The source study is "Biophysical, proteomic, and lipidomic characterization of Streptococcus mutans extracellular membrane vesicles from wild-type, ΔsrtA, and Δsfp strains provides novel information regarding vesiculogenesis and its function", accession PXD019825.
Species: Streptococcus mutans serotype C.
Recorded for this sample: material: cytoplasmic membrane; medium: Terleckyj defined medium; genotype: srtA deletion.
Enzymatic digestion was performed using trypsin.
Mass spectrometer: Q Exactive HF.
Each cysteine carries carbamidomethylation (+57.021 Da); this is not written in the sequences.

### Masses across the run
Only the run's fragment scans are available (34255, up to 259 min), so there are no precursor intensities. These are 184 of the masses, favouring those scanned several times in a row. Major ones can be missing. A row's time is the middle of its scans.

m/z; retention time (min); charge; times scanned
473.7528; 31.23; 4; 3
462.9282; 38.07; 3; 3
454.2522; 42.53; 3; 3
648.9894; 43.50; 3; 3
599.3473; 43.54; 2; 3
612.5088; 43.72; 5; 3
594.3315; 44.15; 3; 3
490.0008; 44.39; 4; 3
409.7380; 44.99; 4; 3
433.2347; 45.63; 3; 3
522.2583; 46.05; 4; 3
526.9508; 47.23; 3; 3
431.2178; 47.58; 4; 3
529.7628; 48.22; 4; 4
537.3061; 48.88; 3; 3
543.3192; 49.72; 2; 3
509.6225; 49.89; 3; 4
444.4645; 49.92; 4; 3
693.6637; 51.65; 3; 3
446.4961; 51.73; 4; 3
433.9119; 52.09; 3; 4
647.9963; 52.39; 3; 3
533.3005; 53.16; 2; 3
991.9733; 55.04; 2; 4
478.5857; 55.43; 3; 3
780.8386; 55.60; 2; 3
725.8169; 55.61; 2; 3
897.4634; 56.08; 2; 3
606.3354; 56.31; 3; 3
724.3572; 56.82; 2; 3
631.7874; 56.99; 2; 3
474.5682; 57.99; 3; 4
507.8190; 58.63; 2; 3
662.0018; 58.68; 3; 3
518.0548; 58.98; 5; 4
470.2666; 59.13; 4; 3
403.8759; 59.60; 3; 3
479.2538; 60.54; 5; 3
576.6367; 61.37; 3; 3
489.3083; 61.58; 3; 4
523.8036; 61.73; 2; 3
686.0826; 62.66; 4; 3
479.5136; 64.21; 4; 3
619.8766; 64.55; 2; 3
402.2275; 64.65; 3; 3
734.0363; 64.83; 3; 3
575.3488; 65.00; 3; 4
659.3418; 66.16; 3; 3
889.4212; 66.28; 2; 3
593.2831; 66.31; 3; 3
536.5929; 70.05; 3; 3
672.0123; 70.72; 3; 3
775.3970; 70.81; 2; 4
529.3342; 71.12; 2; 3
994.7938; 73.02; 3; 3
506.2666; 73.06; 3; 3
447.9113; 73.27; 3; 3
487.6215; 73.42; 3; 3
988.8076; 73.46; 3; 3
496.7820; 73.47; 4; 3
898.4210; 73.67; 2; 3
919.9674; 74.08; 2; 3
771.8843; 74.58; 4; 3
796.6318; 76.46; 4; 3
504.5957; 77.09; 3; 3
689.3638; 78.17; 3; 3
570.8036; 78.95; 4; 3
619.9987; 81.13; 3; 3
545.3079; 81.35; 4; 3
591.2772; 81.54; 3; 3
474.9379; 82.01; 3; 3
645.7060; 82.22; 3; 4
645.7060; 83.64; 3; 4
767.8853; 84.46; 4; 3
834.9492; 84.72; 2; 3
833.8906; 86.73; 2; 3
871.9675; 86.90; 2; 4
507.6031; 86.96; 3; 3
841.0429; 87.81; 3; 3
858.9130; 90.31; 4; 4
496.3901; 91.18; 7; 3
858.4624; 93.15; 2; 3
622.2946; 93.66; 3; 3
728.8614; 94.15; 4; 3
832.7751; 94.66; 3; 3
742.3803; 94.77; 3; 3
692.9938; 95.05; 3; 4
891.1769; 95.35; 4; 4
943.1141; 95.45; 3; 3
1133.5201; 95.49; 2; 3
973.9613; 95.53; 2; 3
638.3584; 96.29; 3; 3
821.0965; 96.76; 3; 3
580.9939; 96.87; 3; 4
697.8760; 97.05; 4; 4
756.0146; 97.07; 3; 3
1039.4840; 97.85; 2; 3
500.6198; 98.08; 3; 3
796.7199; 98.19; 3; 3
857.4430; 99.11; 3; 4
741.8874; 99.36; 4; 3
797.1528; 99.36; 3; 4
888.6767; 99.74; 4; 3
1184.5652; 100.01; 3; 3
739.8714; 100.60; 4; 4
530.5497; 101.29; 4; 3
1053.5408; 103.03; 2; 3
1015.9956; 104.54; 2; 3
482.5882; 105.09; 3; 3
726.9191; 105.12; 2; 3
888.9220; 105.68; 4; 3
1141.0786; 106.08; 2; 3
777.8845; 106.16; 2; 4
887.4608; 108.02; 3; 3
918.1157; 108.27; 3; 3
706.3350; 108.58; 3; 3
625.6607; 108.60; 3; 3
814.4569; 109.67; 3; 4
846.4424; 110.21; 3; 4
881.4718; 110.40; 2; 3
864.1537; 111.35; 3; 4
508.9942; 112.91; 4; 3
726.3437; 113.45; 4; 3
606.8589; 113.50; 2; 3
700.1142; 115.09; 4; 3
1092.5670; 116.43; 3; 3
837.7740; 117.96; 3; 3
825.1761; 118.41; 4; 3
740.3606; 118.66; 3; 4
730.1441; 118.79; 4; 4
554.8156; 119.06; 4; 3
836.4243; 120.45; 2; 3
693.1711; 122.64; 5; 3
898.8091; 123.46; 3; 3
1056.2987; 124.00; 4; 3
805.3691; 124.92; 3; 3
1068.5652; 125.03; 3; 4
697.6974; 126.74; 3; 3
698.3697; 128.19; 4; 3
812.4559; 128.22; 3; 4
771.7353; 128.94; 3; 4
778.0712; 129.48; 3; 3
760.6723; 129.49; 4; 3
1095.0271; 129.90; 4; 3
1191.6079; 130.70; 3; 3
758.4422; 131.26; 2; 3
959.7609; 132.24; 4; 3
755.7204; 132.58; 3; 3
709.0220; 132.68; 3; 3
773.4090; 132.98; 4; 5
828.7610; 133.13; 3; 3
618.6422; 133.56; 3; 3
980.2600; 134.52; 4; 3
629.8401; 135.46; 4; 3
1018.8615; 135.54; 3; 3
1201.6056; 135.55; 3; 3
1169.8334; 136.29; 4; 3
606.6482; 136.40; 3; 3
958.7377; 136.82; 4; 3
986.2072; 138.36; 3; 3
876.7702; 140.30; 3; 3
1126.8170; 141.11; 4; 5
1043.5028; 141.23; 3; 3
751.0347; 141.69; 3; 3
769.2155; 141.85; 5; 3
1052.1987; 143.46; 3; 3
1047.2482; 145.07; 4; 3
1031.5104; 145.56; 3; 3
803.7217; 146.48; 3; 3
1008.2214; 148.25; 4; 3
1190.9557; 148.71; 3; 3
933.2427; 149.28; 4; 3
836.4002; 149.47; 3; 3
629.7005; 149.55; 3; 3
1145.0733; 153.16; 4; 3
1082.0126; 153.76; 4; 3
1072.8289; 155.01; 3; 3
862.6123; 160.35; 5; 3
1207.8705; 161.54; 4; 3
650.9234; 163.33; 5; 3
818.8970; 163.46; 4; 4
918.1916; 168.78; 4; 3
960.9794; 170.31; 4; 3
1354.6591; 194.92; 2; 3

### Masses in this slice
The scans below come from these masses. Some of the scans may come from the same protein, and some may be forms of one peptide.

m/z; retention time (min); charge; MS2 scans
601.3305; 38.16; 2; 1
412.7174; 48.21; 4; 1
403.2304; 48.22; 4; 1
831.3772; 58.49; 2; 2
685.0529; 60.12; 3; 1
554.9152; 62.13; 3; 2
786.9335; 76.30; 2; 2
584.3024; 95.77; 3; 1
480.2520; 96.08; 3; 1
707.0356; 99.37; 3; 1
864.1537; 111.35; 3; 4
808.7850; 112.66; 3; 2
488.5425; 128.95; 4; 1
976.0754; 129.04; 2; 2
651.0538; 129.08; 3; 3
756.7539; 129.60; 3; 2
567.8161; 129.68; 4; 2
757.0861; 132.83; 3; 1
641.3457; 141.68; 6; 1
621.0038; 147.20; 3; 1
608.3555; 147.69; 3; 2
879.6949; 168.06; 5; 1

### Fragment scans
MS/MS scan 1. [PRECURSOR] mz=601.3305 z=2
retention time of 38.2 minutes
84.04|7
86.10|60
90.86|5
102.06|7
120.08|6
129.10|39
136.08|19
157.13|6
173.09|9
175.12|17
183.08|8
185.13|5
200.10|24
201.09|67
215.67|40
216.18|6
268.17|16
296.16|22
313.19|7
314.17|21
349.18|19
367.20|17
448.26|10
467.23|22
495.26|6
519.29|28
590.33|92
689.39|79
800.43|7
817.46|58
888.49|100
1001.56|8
Candidates:
#1 EAIAQVAAVSSR (very strong)
From: Chaperonin GroEL (groEL, Q8CWW6)
Fragment annotation: 175.12: y1; 349.18: y3; 448.26: y4; 519.29: y5; 590.33: y6; 689.39: y7; 817.46: y8; 888.49: y9; 1001.56: y10; 201.09: b2; 314.17: b3; 800.43: y8-17; 183.08: b2-18; 296.16: b3-18; 367.20: b4-18; 495.26: b5-18; 102.06: a1; 173.09: a2; 157.13: AI-28 internal; 185.13: AI internal; 200.10: AQ internal; 313.19: IAQ internal; 84.04: imm(E-18); 86.10: imm(L/I)

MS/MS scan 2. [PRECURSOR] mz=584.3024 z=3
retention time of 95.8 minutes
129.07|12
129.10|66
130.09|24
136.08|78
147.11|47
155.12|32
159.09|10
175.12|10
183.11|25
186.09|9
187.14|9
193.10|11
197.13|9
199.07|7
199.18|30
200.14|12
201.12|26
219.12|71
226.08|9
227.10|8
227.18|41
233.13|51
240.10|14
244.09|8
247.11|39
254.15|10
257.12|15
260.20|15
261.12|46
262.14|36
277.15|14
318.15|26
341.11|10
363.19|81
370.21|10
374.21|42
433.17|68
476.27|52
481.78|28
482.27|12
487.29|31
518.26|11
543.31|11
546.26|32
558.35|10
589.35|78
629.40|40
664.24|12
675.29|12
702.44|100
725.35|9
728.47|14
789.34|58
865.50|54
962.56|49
Candidates:
#1 M(ox)VADLENPYLLITDK (very strong)
From: Chaperonin GroEL (groEL, Q8CWW6)
Fragment annotation: 147.11: y1; 262.14: y2; 363.19: y3; 476.27: y4; 589.35: y5; 702.44: y6; 865.50: y7; 962.56: y8; 481.78: y8^2; 247.11: b2; 318.15: b3; 433.17: b4; 546.26: b5; 675.29: b6; 789.34: b7; 129.10: y1-18; 130.09: y1-17; 183.11: b2-64; 254.15: b3-64; 725.35: b7-64; 219.12: a2; 518.26: a5; 199.18: LL-28 internal; 227.18: LL internal; 233.13: PY-28 internal; 261.12: PY internal; 277.15: YL internal; 374.21: PYL internal; 487.29: PYLL internal; 136.08: imm(Y)

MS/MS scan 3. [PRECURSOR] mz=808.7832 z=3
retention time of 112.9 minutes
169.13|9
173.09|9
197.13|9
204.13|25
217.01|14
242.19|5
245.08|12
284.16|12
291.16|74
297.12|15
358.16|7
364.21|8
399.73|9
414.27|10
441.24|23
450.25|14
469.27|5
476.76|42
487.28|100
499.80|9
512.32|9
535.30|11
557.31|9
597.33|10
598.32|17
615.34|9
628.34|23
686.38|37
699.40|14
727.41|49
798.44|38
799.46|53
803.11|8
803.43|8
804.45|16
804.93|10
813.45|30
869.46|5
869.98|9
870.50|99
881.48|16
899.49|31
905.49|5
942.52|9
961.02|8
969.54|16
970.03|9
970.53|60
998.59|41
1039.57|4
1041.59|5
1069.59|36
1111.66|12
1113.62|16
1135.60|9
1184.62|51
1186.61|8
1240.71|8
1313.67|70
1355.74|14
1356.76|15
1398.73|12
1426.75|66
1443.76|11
Candidates:
#1 RGIETAVATAVDELKAIAQPVSGK (very strong)
From: Chaperonin GroEL (groEL, Q8CWW6)
Fragment annotation: 204.13: y2; 291.16: y3; 487.28: y5; 615.34: y6; 686.38: y7; 799.46: y8; 870.50: y9; 998.59: y10; 499.80: y10^2; 1111.66: y11; 1240.71: y12; 1355.74: y13; 557.31: b5; 628.34: b6; 727.41: b7; 364.21: b7^2; 798.44: b8; 399.73: b8^2; 899.49: b9; 450.25: b9^2; 970.53: b10; 1069.59: b11; 535.30: b11^2; 1184.62: b12; 1313.67: b13; 1426.75: b14; 813.45: b16^2; 869.98: b17^2; 905.49: b18^2; 969.54: b19^2; 469.27: y5-18; 597.33: y6-18; 598.32: y6-17; 881.48: b9-18; 441.24: b9-18^2; 476.76: b10-18^2; 804.45: b16-18^2; 804.93: b16-17^2; 961.02: b19-17^2; 803.11: parent-17^3; 169.13: PV-28 internal; 173.09: TA internal; 197.13: PV internal; 242.19: LK internal; 245.08: DE internal; 284.16: PVS internal; 358.16: DEL internal

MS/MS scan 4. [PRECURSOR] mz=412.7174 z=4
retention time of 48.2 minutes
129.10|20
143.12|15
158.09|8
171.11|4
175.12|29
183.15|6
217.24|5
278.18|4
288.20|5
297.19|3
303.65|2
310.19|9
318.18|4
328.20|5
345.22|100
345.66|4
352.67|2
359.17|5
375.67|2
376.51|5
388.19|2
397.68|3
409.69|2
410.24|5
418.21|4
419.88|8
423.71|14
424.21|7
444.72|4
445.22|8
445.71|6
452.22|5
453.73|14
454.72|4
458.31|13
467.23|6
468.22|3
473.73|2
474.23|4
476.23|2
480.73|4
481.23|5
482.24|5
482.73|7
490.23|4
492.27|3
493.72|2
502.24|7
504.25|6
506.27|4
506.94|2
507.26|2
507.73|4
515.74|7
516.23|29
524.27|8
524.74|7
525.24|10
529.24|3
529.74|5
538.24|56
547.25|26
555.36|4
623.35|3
Candidates: no reliable match

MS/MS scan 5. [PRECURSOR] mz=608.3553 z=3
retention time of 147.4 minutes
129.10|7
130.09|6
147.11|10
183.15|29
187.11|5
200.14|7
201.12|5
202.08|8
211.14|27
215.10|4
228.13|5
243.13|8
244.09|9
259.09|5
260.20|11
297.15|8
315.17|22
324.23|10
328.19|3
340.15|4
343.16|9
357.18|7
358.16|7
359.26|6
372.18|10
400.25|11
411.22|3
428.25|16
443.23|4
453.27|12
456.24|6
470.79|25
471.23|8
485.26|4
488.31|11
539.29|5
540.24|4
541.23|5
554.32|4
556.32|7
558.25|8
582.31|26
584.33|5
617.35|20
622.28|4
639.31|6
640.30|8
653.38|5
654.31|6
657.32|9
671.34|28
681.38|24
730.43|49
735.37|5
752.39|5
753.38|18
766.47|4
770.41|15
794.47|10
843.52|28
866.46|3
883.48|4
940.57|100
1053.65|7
Candidates:
#1 ISNIQDVLPLLEEVLK (very strong)
From: Chaperonin GroEL (groEL, Q8CWW6)
Fragment annotation: 147.11: y1; 260.20: y2; 359.26: y3; 488.31: y4; 617.35: y5; 730.43: y6; 843.52: y7; 940.57: y8; 470.79: y8^2; 1053.65: y9; 201.12: b2; 315.17: b3; 428.25: b4; 671.34: b6; 770.41: b7; 883.48: b8; 129.10: y1-18; 130.09: y1-17; 297.15: b3-18; 411.22: b4-17; 539.29: b5-17; 654.31: b6-17; 752.39: b7-18; 753.38: b7-17; 866.46: b8-17; 400.25: a4; 183.15: LP-28 internal; 187.11: DV-28 internal; 200.14: NI-28 internal; 202.08: SN internal; 211.14: LP internal; 215.10: DV internal; 228.13: NI internal; 243.13: LE internal; 244.09: QD internal; 259.09: EE internal; 324.23: LPL internal; 328.19: DVL internal; 340.15: EEV-18 internal; 343.16: QDV internal; 357.18: IQD internal; 358.16: EEV internal; 372.18: LEE internal; 453.27: PLLE internal; 456.24: IQDV internal; 485.26: LLEE internal; 582.31: PLLEE internal; 681.38: PLLEEV internal

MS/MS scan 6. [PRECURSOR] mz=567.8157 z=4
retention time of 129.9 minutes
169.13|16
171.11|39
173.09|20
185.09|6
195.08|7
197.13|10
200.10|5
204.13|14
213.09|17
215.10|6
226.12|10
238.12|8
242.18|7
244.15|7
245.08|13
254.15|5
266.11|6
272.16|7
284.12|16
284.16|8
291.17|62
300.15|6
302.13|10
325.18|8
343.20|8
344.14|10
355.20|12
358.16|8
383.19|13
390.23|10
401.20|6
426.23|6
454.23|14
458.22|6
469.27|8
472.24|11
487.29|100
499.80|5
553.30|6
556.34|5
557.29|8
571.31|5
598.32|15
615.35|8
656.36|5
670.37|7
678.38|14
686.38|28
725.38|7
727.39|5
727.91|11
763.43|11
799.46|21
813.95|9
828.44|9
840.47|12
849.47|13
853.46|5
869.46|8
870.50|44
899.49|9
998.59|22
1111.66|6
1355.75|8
Relative to scan 3, this peptide measures about 156.09 Da lighter. Recurring here: that scan's y5, y6, y7, y8, y9, y10, y10^2 and y13. Moved by the same mass: scan 3's b6 to 472.24 (b5 here), b7 to 571.31 (b6 here).
Candidates:
#1 GIETAVATAVDELKAIAQPVSGK (very strong)
From: Chaperonin GroEL (groEL, Q8CWW6)
Fragment annotation: 204.13: y2; 291.17: y3; 390.23: y4; 487.29: y5; 244.15: y5^2; 615.35: y6; 686.38: y7; 799.46: y8; 870.50: y9; 998.59: y10; 499.80: y10^2; 556.34: y11^2; 1355.75: y13; 678.38: y13^2; 727.91: y14^2; 763.43: y15^2; 813.95: y16^2; 849.47: y17^2; 171.11: b2; 300.15: b3; 401.20: b4; 472.24: b5; 571.31: b6; 469.27: y5-18; 598.32: y6-17; 840.47: y17-18^2; 383.19: b4-18; 454.23: b5-18; 553.30: b6-18; 725.38: b8-18; 272.16: a3; 169.13: PV-28 internal; 173.09: TA internal; 197.13: PV internal; 200.10: AQ internal; 215.10: VD internal; 226.12: QP internal; 242.18: LK internal; 245.08: DE internal; 284.12: ETA-18 internal; 284.16: PVS internal; 302.13: ETA internal; 325.18: QPV internal; 343.20: TAVA internal; 344.14: VDE internal; 358.16: DEL internal

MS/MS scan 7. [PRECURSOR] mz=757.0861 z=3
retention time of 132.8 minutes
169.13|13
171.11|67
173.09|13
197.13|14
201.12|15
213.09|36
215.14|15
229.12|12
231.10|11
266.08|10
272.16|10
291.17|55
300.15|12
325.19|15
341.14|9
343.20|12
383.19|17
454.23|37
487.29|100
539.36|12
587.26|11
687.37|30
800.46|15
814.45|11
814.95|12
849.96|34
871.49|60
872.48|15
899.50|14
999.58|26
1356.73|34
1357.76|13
Compared with scan 6, the neutral mass is about 1.00 Da heavier. Shared peaks include scan 6's b2, b3, y3 and y5. Moved by the same mass: scan 6's y7 to 687.37, y8 to 800.46, y9 to 871.49, y10 to 999.58, y13 to 1356.73.
Candidates:
#1 GIETAVATAVDELKAIAQ(deam)PVSGK (very strong)
From: Chaperonin GroEL (groEL, Q8CWW6)
Fragment annotation: 291.17: y3; 487.29: y5; 687.37: y7; 800.46: y8; 871.49: y9; 999.58: y10; 1356.73: y13; 814.45: y16^2; 849.96: y17^2; 899.50: y18^2; 171.11: b2; 300.15: b3; 383.19: b4-18; 454.23: b5-18; 272.16: a3; 169.13: PV-28 internal; 173.09: TA internal; 197.13: PV internal; 213.09: ET-18 internal; 231.10: ET internal; 343.20: TAVA internal; 814.95: y16^2 iso1

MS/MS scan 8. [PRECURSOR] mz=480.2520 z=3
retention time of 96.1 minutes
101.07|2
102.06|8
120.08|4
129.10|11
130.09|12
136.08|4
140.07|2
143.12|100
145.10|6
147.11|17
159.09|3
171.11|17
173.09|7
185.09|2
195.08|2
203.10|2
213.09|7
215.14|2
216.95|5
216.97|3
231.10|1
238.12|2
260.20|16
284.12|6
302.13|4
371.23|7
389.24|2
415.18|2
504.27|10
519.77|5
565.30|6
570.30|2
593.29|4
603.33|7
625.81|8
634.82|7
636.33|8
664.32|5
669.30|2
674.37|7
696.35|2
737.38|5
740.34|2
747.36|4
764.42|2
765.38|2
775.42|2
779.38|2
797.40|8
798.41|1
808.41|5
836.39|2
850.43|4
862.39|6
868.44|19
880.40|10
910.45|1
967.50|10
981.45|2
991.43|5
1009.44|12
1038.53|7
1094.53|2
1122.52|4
Candidates: no peptide assigned

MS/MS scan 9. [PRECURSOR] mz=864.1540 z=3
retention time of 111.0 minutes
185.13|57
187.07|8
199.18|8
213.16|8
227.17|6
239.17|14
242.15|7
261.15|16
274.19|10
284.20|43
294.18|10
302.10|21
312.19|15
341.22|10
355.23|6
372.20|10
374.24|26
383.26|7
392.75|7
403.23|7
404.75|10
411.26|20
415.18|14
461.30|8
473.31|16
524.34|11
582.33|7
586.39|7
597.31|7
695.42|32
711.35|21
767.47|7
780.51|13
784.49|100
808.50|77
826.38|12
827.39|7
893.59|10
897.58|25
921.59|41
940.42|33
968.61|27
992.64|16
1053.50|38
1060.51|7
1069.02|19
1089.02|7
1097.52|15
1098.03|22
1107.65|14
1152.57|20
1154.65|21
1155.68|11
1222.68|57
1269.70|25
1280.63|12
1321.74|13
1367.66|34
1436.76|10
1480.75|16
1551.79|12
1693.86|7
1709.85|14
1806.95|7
Candidates:
#1 TNRPLLIIADDVDGEALPTLVLNK (very strong)
From: Chaperonin GroEL (groEL, Q8CWW6)
Fragment annotation: 261.15: y2; 374.24: y3; 473.31: y4; 586.39: y5; 784.49: y7; 392.75: y7^2; 897.58: y8; 968.61: y9; 1269.70: y12; 372.20: b3; 582.33: b5; 695.42: b6; 808.50: b7; 404.75: b7^2; 921.59: b8; 461.30: b8^2; 1107.65: b10; 1222.68: b11; 1321.74: b12; 1436.76: b13; 1693.86: b16; 1806.95: b17; 767.47: y7-17; 780.51: a7; 893.59: a8; 185.13: IA internal; 187.07: AD internal; 199.18: LL-28 internal; 213.16: LV internal; 227.17: LL internal; 294.18: LPT-18 internal; 302.10: ADD internal; 312.19: LPT internal; 411.26: PTLV internal; 415.18: IADD internal; 524.34: PTLVL internal

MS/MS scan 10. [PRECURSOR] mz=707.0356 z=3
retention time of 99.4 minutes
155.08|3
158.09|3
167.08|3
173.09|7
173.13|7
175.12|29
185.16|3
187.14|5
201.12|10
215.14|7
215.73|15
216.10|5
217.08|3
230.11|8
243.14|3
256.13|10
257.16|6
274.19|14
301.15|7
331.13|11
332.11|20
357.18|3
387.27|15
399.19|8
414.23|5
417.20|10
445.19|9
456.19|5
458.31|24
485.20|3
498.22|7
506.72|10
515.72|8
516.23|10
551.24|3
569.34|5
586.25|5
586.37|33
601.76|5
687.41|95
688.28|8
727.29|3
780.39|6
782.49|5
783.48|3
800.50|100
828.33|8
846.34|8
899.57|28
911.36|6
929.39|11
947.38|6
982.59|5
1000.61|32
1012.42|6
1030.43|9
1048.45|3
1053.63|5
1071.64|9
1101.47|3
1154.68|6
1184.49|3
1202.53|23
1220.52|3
Candidates:
#1 TN(deam)DIAGDGTTTATVLTQAIVR (strong)
From: Chaperonin GroEL (groEL, Q8CWW6)
Fragment annotation: 175.12: y1; 274.19: y2; 387.27: y3; 458.31: y4; 586.37: y5; 687.41: y6; 800.50: y7; 899.57: y8; 1000.61: y9; 1071.64: y10; 217.08: b2; 332.11: b3; 445.19: b4; 516.23: b5; 688.28: b7; 846.34: b9; 947.38: b10; 1048.45: b11; 1220.52: b13; 158.09: y1-17; 257.16: y2-17; 569.34: y5-17; 782.49: y7-18; 783.48: y7-17; 982.59: y9-18; 1053.63: y10-18; 1154.68: y11-18; 498.22: b5-18; 727.29: b8-18; 828.33: b9-18; 929.39: b10-18; 1030.43: b11-18; 1101.47: b12-18; 1202.53: b13-18; 417.20: a4; 155.08: TA-18 internal; 173.09: TA internal; 173.13: TV-28 internal; 187.14: LT-28 internal; 201.12: TV internal; 215.14: LT internal; 230.11: TQ internal; 301.15: TQA internal; 331.13: GDGT internal; 357.18: DIAG internal; 414.23: LTQA internal

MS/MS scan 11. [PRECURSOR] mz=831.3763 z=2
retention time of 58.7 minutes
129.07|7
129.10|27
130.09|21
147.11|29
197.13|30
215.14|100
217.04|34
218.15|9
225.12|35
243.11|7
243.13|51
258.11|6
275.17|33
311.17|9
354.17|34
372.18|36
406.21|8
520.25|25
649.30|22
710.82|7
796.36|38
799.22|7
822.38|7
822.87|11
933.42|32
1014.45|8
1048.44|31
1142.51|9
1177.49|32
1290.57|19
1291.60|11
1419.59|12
Candidates:
#1 EIELEDHFENMGAK (very strong)
From: Chaperonin GroEL (groEL, Q8CWW6)
Fragment annotation: 147.11: y1; 218.15: y2; 275.17: y3; 406.21: y4; 520.25: y5; 649.30: y6; 796.36: y7; 933.42: y8; 1048.44: y9; 1177.49: y10; 1290.57: y11; 1419.59: y12; 243.13: b2; 372.18: b3; 1142.51: b9; 129.10: y1-18; 130.09: y1-17; 225.12: b2-18; 354.17: b3-18; 215.14: a2; 822.38: parent-18^2; 822.87: parent-17^2; 129.07: GA internal

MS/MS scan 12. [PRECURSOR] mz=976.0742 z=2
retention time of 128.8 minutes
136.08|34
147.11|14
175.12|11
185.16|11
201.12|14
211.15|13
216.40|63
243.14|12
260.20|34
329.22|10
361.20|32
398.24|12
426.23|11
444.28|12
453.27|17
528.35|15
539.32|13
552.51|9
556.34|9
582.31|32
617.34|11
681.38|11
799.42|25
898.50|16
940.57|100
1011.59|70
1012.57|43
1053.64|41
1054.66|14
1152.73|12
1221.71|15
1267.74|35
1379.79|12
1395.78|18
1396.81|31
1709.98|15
Against scan 5, this peptide measures about 128.09 Da heavier. The peaks in common include that scan's y1, y2, y5, y8 and y9. Shifted by that mass: that scan's b2 to 329.22 (b3 here), b4 to 556.34 (b5 here), b6 to 799.42 (b7 here), b7 to 898.50 (b8 here), b8 to 1011.59 (b9 here).
Candidates:
#1 KISNIQDVLPLLEEVLK (very strong)
From: Chaperonin GroEL (groEL, Q8CWW6)
Fragment annotation: 147.11: y1; 260.20: y2; 617.34: y5; 940.57: y8; 1053.64: y9; 1152.73: y10; 1267.74: y11; 1395.78: y12; 1709.98: y15; 329.22: b3; 556.34: b5; 799.42: b7; 898.50: b8; 1011.59: b9; 1221.71: b11; 426.23: b4-17; 539.32: b5-17; 528.35: a5; 201.12: IS internal; 211.15: LP internal; 582.31: PLLEE internal; 681.38: PLLEEV internal

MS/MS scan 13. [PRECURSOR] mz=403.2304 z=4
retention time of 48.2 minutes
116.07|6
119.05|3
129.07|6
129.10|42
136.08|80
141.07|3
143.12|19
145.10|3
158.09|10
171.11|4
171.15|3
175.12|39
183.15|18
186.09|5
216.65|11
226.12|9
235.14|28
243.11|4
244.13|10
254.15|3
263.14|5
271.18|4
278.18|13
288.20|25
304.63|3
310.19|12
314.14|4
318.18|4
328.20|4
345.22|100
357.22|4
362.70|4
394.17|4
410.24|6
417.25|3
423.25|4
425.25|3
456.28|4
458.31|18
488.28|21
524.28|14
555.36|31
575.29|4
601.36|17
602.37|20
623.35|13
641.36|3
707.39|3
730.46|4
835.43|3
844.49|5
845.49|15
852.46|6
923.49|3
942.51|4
Candidates:
#1 EGLKNVTAGANPIGIR (strong)
From: Chaperonin GroEL (groEL, Q8CWW6)
Fragment annotation: 175.12: y1; 288.20: y2; 345.22: y3; 458.31: y4; 555.36: y5; 278.18: y5^2; 641.36: b6; 158.09: y1-17; 271.18: y2-17; 328.20: y3-17; 410.24: b4-18; 524.28: b5-18; 263.14: b5-17^2; 623.35: b6-18; 362.70: b7-18^2; 852.46: b9-18; 923.49: b10-18; 129.07: AG internal; 143.12: GL-28 internal; 171.11: GL internal; 186.09: AN internal; 243.11: GAN internal; 314.14: AGAN internal

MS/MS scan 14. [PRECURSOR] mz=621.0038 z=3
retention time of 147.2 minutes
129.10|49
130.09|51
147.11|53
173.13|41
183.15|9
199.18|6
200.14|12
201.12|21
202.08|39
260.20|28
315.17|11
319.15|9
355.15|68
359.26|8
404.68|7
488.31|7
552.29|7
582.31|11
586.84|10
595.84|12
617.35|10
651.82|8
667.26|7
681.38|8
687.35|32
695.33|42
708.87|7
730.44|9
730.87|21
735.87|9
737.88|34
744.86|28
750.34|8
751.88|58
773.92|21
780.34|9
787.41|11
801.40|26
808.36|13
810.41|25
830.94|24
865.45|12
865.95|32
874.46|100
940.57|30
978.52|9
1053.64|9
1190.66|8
Candidates: unknown

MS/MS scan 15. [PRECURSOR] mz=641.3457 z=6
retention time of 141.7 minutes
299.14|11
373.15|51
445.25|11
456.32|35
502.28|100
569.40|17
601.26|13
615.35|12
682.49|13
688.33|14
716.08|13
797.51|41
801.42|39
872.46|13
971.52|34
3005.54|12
Candidates:
#1 KAMLEDIAVLTGGTVITEDLGLELKDTTIDALGQAAR via the M+1 peak (weak)
From: Chaperonin GroEL (groEL, Q8CWW6), if the peptide is right
Fragment annotation: 445.25: y4; 502.28: y5; 615.35: y6; 688.33: b6; 801.42: b7; 872.46: b8; 971.52: b9

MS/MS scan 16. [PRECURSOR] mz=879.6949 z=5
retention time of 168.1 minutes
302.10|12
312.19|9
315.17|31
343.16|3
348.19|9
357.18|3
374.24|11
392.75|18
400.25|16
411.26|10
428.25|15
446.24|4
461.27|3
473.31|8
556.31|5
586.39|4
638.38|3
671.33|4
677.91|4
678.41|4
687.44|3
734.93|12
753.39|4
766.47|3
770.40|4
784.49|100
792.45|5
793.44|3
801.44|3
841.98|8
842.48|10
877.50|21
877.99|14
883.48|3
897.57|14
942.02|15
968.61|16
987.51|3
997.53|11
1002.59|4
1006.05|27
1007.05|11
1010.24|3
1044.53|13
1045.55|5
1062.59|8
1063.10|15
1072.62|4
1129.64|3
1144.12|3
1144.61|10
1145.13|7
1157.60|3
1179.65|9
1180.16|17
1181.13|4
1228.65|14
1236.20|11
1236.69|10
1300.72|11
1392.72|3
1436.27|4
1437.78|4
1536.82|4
Against scan 9, this peptide measures about 1804.00 Da heavier. The peaks in common include scan 9's y3, y4, y5, y7, y7^2, y8 and y9.
Candidates:
#1 ISNIQDVLPLLEEVLKTNRPLLIIADDVDGEALPTLVLNK (strong)
From: Chaperonin GroEL (groEL, Q8CWW6)
Fragment annotation: 374.24: y3; 473.31: y4; 586.39: y5; 687.44: y6; 784.49: y7; 392.75: y7^2; 897.57: y8; 968.61: y9; 792.45: y22^3; 315.17: b3; 428.25: b4; 556.31: b5; 671.33: b6; 770.40: b7; 883.48: b8; 1236.69: b34^3; 766.47: y7-18; 1179.65: y22-17^2; 1236.20: y23-18^2; 400.25: a4; 302.10: ADD internal; 312.19: LPT internal; 343.16: QDV internal; 357.18: IQD internal; 411.26: PTLV internal; 638.38: PTLVLN internal; 1180.16: y22-17^2 iso1
Likely co-fragmented peptide: AVAGFLLENEIAYIQEAVDNPVRPFIAILGGSK [z=4] - 348.19: y4; 446.24: b5; 461.27: y5; 1002.59: y10; 1044.53: b10; 1228.65: b12

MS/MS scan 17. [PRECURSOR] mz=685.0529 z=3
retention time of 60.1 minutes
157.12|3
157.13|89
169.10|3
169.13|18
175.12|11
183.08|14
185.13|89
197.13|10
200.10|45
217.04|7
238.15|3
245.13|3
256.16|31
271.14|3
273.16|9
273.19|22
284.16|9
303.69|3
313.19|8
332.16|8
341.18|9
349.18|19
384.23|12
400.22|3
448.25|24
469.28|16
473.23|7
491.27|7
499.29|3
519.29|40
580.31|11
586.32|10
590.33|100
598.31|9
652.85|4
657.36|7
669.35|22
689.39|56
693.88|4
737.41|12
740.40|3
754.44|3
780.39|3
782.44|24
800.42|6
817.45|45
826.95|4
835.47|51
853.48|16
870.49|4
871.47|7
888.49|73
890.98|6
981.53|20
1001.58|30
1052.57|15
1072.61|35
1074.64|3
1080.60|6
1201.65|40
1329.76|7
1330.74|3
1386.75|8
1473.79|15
Against scan 1, this peptide measures about 851.49 Da heavier. The peaks in common include that scan's y3, y4, y5, y6, y7, y8, y9 and y10. Shifted by that mass: scan 1's b2 to 1052.57 (b11 here).
Candidates:
#1 AIAQPVSGKEAIAQVAAVSSR (very strong)
From: Chaperonin GroEL (groEL, Q8CWW6)
Fragment annotation: 175.12: y1; 349.18: y3; 448.25: y4; 519.29: y5; 590.33: y6; 689.39: y7; 817.45: y8; 888.49: y9; 1001.58: y10; 1072.61: y11; 1201.65: y12; 1329.76: y13; 1473.79: y15; 737.41: y15^2; 835.47: y17^2; 185.13: b2; 256.16: b3; 384.23: b4; 981.53: b10; 491.27: b10^2; 1052.57: b11; 245.13: y2-17; 332.16: y3-17; 800.42: y8-17; 400.22: y8-18^2; 871.47: y9-17; 826.95: y17-17^2; 890.98: y18-17^2; 238.15: b3-18; 157.13: a2; 169.13: PV-28 internal; 197.13: PV internal; 200.10: AQ internal; 273.16: SGK internal; 284.16: PVS internal; 313.19: IAQ internal; 341.18: PVSG internal; 469.28: PVSGK internal

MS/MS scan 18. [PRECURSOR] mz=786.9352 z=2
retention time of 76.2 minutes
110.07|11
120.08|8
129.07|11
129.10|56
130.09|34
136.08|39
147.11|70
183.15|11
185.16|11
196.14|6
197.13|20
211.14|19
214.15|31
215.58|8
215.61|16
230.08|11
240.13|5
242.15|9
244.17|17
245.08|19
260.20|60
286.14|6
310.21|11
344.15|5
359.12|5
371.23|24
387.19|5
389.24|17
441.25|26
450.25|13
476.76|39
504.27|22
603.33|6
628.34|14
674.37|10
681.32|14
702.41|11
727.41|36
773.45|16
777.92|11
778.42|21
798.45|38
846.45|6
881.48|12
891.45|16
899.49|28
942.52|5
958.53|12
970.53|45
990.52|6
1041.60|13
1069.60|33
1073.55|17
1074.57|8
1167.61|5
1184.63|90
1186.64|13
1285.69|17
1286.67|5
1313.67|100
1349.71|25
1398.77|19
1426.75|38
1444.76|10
Compared with scan 3, the neutral mass is about 851.47 Da lighter. The peaks in common include scan 3's b8, b9, b9^2, b10, b11, b12, b13 and b14. Moved by the same mass: that scan's y11 to 260.20 (y2 here), y12 to 389.24 (y3 here), y13 to 504.27 (y4 here).
Candidates:
#1 RGIETAVATAVDELK (very strong)
From: Chaperonin GroEL (groEL, Q8CWW6)
Fragment annotation: 147.11: y1; 260.20: y2; 389.24: y3; 504.27: y4; 603.33: y5; 674.37: y6; 628.34: b6; 727.41: b7; 798.45: b8; 899.49: b9; 450.25: b9^2; 970.53: b10; 1069.60: b11; 1184.63: b12; 1313.67: b13; 1426.75: b14; 129.10: y1-18; 130.09: y1-17; 371.23: y3-18; 881.48: b9-18; 441.25: b9-18^2; 476.76: b10-18^2; 1167.61: b12-17; 1041.60: a11; 777.92: parent-18^2; 778.42: parent-17^2; 245.08: DE internal; 286.14: AVD internal; 344.15: VDE internal; 387.19: TAVD internal
Likely co-fragmented peptide: QIVNDEPLVYLDNAATTQKPK [z=3] - 242.15: b2; 244.17: y2; 702.41: y6; 773.45: y7; 958.53: y9; 1073.55: y10; 1186.64: y11; 1349.71: y12

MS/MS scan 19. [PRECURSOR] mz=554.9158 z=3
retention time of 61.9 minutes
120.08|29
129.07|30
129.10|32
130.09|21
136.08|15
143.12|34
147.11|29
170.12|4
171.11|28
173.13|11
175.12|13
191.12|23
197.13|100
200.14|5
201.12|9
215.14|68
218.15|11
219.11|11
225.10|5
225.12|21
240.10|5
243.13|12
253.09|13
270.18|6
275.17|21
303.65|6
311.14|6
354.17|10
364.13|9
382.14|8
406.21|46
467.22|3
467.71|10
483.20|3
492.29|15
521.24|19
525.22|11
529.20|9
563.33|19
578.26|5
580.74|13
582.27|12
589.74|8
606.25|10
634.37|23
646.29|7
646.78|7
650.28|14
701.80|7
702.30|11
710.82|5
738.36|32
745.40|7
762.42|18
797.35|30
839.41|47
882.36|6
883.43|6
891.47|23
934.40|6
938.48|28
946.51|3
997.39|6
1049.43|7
Compared with scan 11, this peptide measures about 0.99 Da heavier. Shared peaks include that scan's b2, y1, y2, y3 and y4. Moved by the same mass: scan 11's y5 to 521.24, y6 to 650.28, y7 to 797.35, y8 to 934.40, y9 to 1049.43.
Candidates:
#1 EIELEDHFEN(deam)MGAK (very strong)
From: Chaperonin GroEL (groEL, Q8CWW6)
Fragment annotation: 147.11: y1; 218.15: y2; 275.17: y3; 406.21: y4; 521.24: y5; 650.28: y6; 797.35: y7; 934.40: y8; 467.71: y8^2; 1049.43: y9; 525.22: y9^2; 589.74: y10^2; 646.29: y11^2; 243.13: b2; 129.10: y1-18; 130.09: y1-17; 200.14: y2-18; 201.12: y2-17; 580.74: y10-18^2; 701.80: y12-18^2; 225.12: b2-18; 354.17: b3-18; 215.14: a2; 364.13: EDH-18 internal; 382.14: EDH internal; 529.20: EDHF internal; 120.08: imm(F); 646.78: y11^2 iso1; 702.30: y12-18^2 iso1

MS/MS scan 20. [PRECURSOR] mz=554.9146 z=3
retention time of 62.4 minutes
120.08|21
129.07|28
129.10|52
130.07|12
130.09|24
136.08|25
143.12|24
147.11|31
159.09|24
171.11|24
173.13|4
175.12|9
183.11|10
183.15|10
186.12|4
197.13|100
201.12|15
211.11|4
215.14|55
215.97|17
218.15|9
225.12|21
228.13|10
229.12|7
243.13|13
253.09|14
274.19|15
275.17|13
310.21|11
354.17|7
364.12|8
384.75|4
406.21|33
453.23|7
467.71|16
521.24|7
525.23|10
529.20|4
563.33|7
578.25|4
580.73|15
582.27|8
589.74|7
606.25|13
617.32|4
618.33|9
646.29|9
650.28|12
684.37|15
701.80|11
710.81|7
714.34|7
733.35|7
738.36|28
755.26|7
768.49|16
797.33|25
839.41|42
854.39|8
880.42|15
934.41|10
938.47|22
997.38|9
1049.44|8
Same precursor as scan 19. The peaks in common include that scan's y5, y6, y8, y8^2, y9, y9^2, y10^2 and y11^2.
Candidates:
#1 EIELEDHFEN(deam)MGAK (very strong)
From: Chaperonin GroEL (groEL, Q8CWW6)
Fragment annotation: 147.11: y1; 218.15: y2; 275.17: y3; 406.21: y4; 521.24: y5; 650.28: y6; 934.41: y8; 467.71: y8^2; 1049.44: y9; 525.23: y9^2; 589.74: y10^2; 646.29: y11^2; 710.81: y12^2; 243.13: b2; 129.10: y1-18; 130.09: y1-17; 201.12: y2-17; 580.73: y10-18^2; 701.80: y12-18^2; 225.12: b2-18; 354.17: b3-18; 215.14: a2; 529.20: EDHF internal; 120.08: imm(F)

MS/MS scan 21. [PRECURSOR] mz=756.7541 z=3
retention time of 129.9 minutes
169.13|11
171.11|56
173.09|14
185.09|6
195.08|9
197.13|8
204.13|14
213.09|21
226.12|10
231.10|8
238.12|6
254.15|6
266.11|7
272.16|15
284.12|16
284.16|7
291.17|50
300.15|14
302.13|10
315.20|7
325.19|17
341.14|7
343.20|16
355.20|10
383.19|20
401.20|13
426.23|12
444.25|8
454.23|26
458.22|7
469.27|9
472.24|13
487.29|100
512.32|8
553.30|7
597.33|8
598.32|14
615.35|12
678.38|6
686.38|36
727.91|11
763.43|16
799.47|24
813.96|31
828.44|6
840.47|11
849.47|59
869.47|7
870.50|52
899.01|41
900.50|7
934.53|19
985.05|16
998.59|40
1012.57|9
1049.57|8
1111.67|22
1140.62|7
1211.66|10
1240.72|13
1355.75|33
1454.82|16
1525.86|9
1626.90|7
The same neutral mass as scan 6, in a different charge state and at about the same time. Shared peaks include scan 6's y9, y10, y13, y13^2, y14^2, y15^2, y16^2 and y17^2.
Candidates:
#1 GIETAVATAVDELKAIAQPVSGK (very strong)
From: Chaperonin GroEL (groEL, Q8CWW6)
Fragment annotation: 204.13: y2; 291.17: y3; 487.29: y5; 615.35: y6; 686.38: y7; 799.47: y8; 870.50: y9; 998.59: y10; 1240.72: y12; 1355.75: y13; 678.38: y13^2; 1454.82: y14; 727.91: y14^2; 1525.86: y15; 763.43: y15^2; 1626.90: y16; 813.96: y16^2; 849.47: y17^2; 899.01: y18^2; 934.53: y19^2; 985.05: y20^2; 1049.57: y21^2; 171.11: b2; 300.15: b3; 401.20: b4; 472.24: b5; 469.27: y5-18; 597.33: y6-18; 598.32: y6-17; 840.47: y17-18^2; 383.19: b4-18; 454.23: b5-18; 553.30: b6-18; 272.16: a3; 444.25: a5; 169.13: PV-28 internal; 173.09: TA internal; 197.13: PV internal; 213.09: ET-18 internal; 226.12: QP internal; 231.10: ET internal; 284.12: ETA-18 internal; 284.16: PVS internal; 302.13: ETA internal; 325.19: QPV internal; 343.20: TAVA internal

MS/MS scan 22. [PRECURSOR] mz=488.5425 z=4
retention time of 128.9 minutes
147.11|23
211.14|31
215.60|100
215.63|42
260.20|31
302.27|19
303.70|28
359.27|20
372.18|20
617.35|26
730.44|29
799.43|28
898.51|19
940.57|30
Same neutral mass as scan 12, at another charge and at about the same time. Recurring here: scan 12's b7, b8, y1, y2, y5 and y8.
Candidates:
#1 KISNIQDVLPLLEEVLK (very strong)
From: Chaperonin GroEL (groEL, Q8CWW6)
Fragment annotation: 147.11: y1; 260.20: y2; 359.27: y3; 617.35: y5; 730.44: y6; 940.57: y8; 799.43: b7; 898.51: b8; 211.14: LP internal; 372.18: LEE internal

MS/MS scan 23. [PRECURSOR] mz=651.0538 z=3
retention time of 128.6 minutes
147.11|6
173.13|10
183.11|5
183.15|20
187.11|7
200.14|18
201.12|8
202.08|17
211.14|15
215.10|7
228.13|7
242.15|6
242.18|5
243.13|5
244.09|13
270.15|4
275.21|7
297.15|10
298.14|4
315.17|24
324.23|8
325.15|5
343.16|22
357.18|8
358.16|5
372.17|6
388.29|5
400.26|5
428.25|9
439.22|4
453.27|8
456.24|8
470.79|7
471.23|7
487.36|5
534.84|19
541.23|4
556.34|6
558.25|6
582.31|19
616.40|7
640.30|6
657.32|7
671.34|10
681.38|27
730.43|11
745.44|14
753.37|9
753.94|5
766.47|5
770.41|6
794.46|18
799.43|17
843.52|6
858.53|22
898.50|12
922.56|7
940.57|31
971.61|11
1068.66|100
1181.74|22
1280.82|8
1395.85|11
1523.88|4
The same neutral mass and time as scan 12, whose b5, b7, b8 and y8 are here too. So this is probably the same peptide, although on its own this scan gives no match.
Candidates: unknown

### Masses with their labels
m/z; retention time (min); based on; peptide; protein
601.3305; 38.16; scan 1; EAIAQVAAVSSR; groEL
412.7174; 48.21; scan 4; not assigned; -
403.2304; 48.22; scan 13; EGLKNVTAGANPIGIR; groEL
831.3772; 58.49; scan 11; EIELEDHFENMGAK; groEL
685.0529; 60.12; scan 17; AIAQPVSGKEAIAQVAAVSSR; groEL
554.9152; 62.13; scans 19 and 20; EIELEDHFEN(deam)MGAK; groEL
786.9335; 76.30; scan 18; RGIETAVATAVDELK; groEL
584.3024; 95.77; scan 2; M(ox)VADLENPYLLITDK; groEL
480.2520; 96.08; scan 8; not assigned; -
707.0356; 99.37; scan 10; TN(deam)DIAGDGTTTATVLTQAIVR; groEL
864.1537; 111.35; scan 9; TNRPLLIIADDVDGEALPTLVLNK; groEL
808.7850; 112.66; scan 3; RGIETAVATAVDELKAIAQPVSGK; groEL
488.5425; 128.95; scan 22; KISNIQDVLPLLEEVLK; groEL
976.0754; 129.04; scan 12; KISNIQDVLPLLEEVLK; groEL
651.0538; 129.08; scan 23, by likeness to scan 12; KISNIQDVLPLLEEVLK; groEL
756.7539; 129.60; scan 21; GIETAVATAVDELKAIAQPVSGK; groEL
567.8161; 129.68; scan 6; GIETAVATAVDELKAIAQPVSGK; groEL
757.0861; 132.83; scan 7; GIETAVATAVDELKAIAQ(deam)PVSGK; groEL
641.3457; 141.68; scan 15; KAMLEDIAVLTGGTVITEDLGLELKDTTIDALGQAAR via the M+1 peak (uncertain); groEL, if the peptide is right
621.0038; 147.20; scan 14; not assigned; -
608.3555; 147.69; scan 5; ISNIQDVLPLLEEVLK; groEL
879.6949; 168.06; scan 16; ISNIQDVLPLLEEVLKTNRPLLIIADDVDGEALPTLVLNK; groEL

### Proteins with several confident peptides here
- Scans 1, 2, 3, 5, 6, 7, 9, 10, 11, 12, 13, 16, 17, 18, 19, 20, 21 and 22: 13 peptides of Chaperonin GroEL (groEL, Q8CWW6). These scans cover residues 58-71, 80-152 and 209-264 of its 542 residues. Scan 15 may belong here too.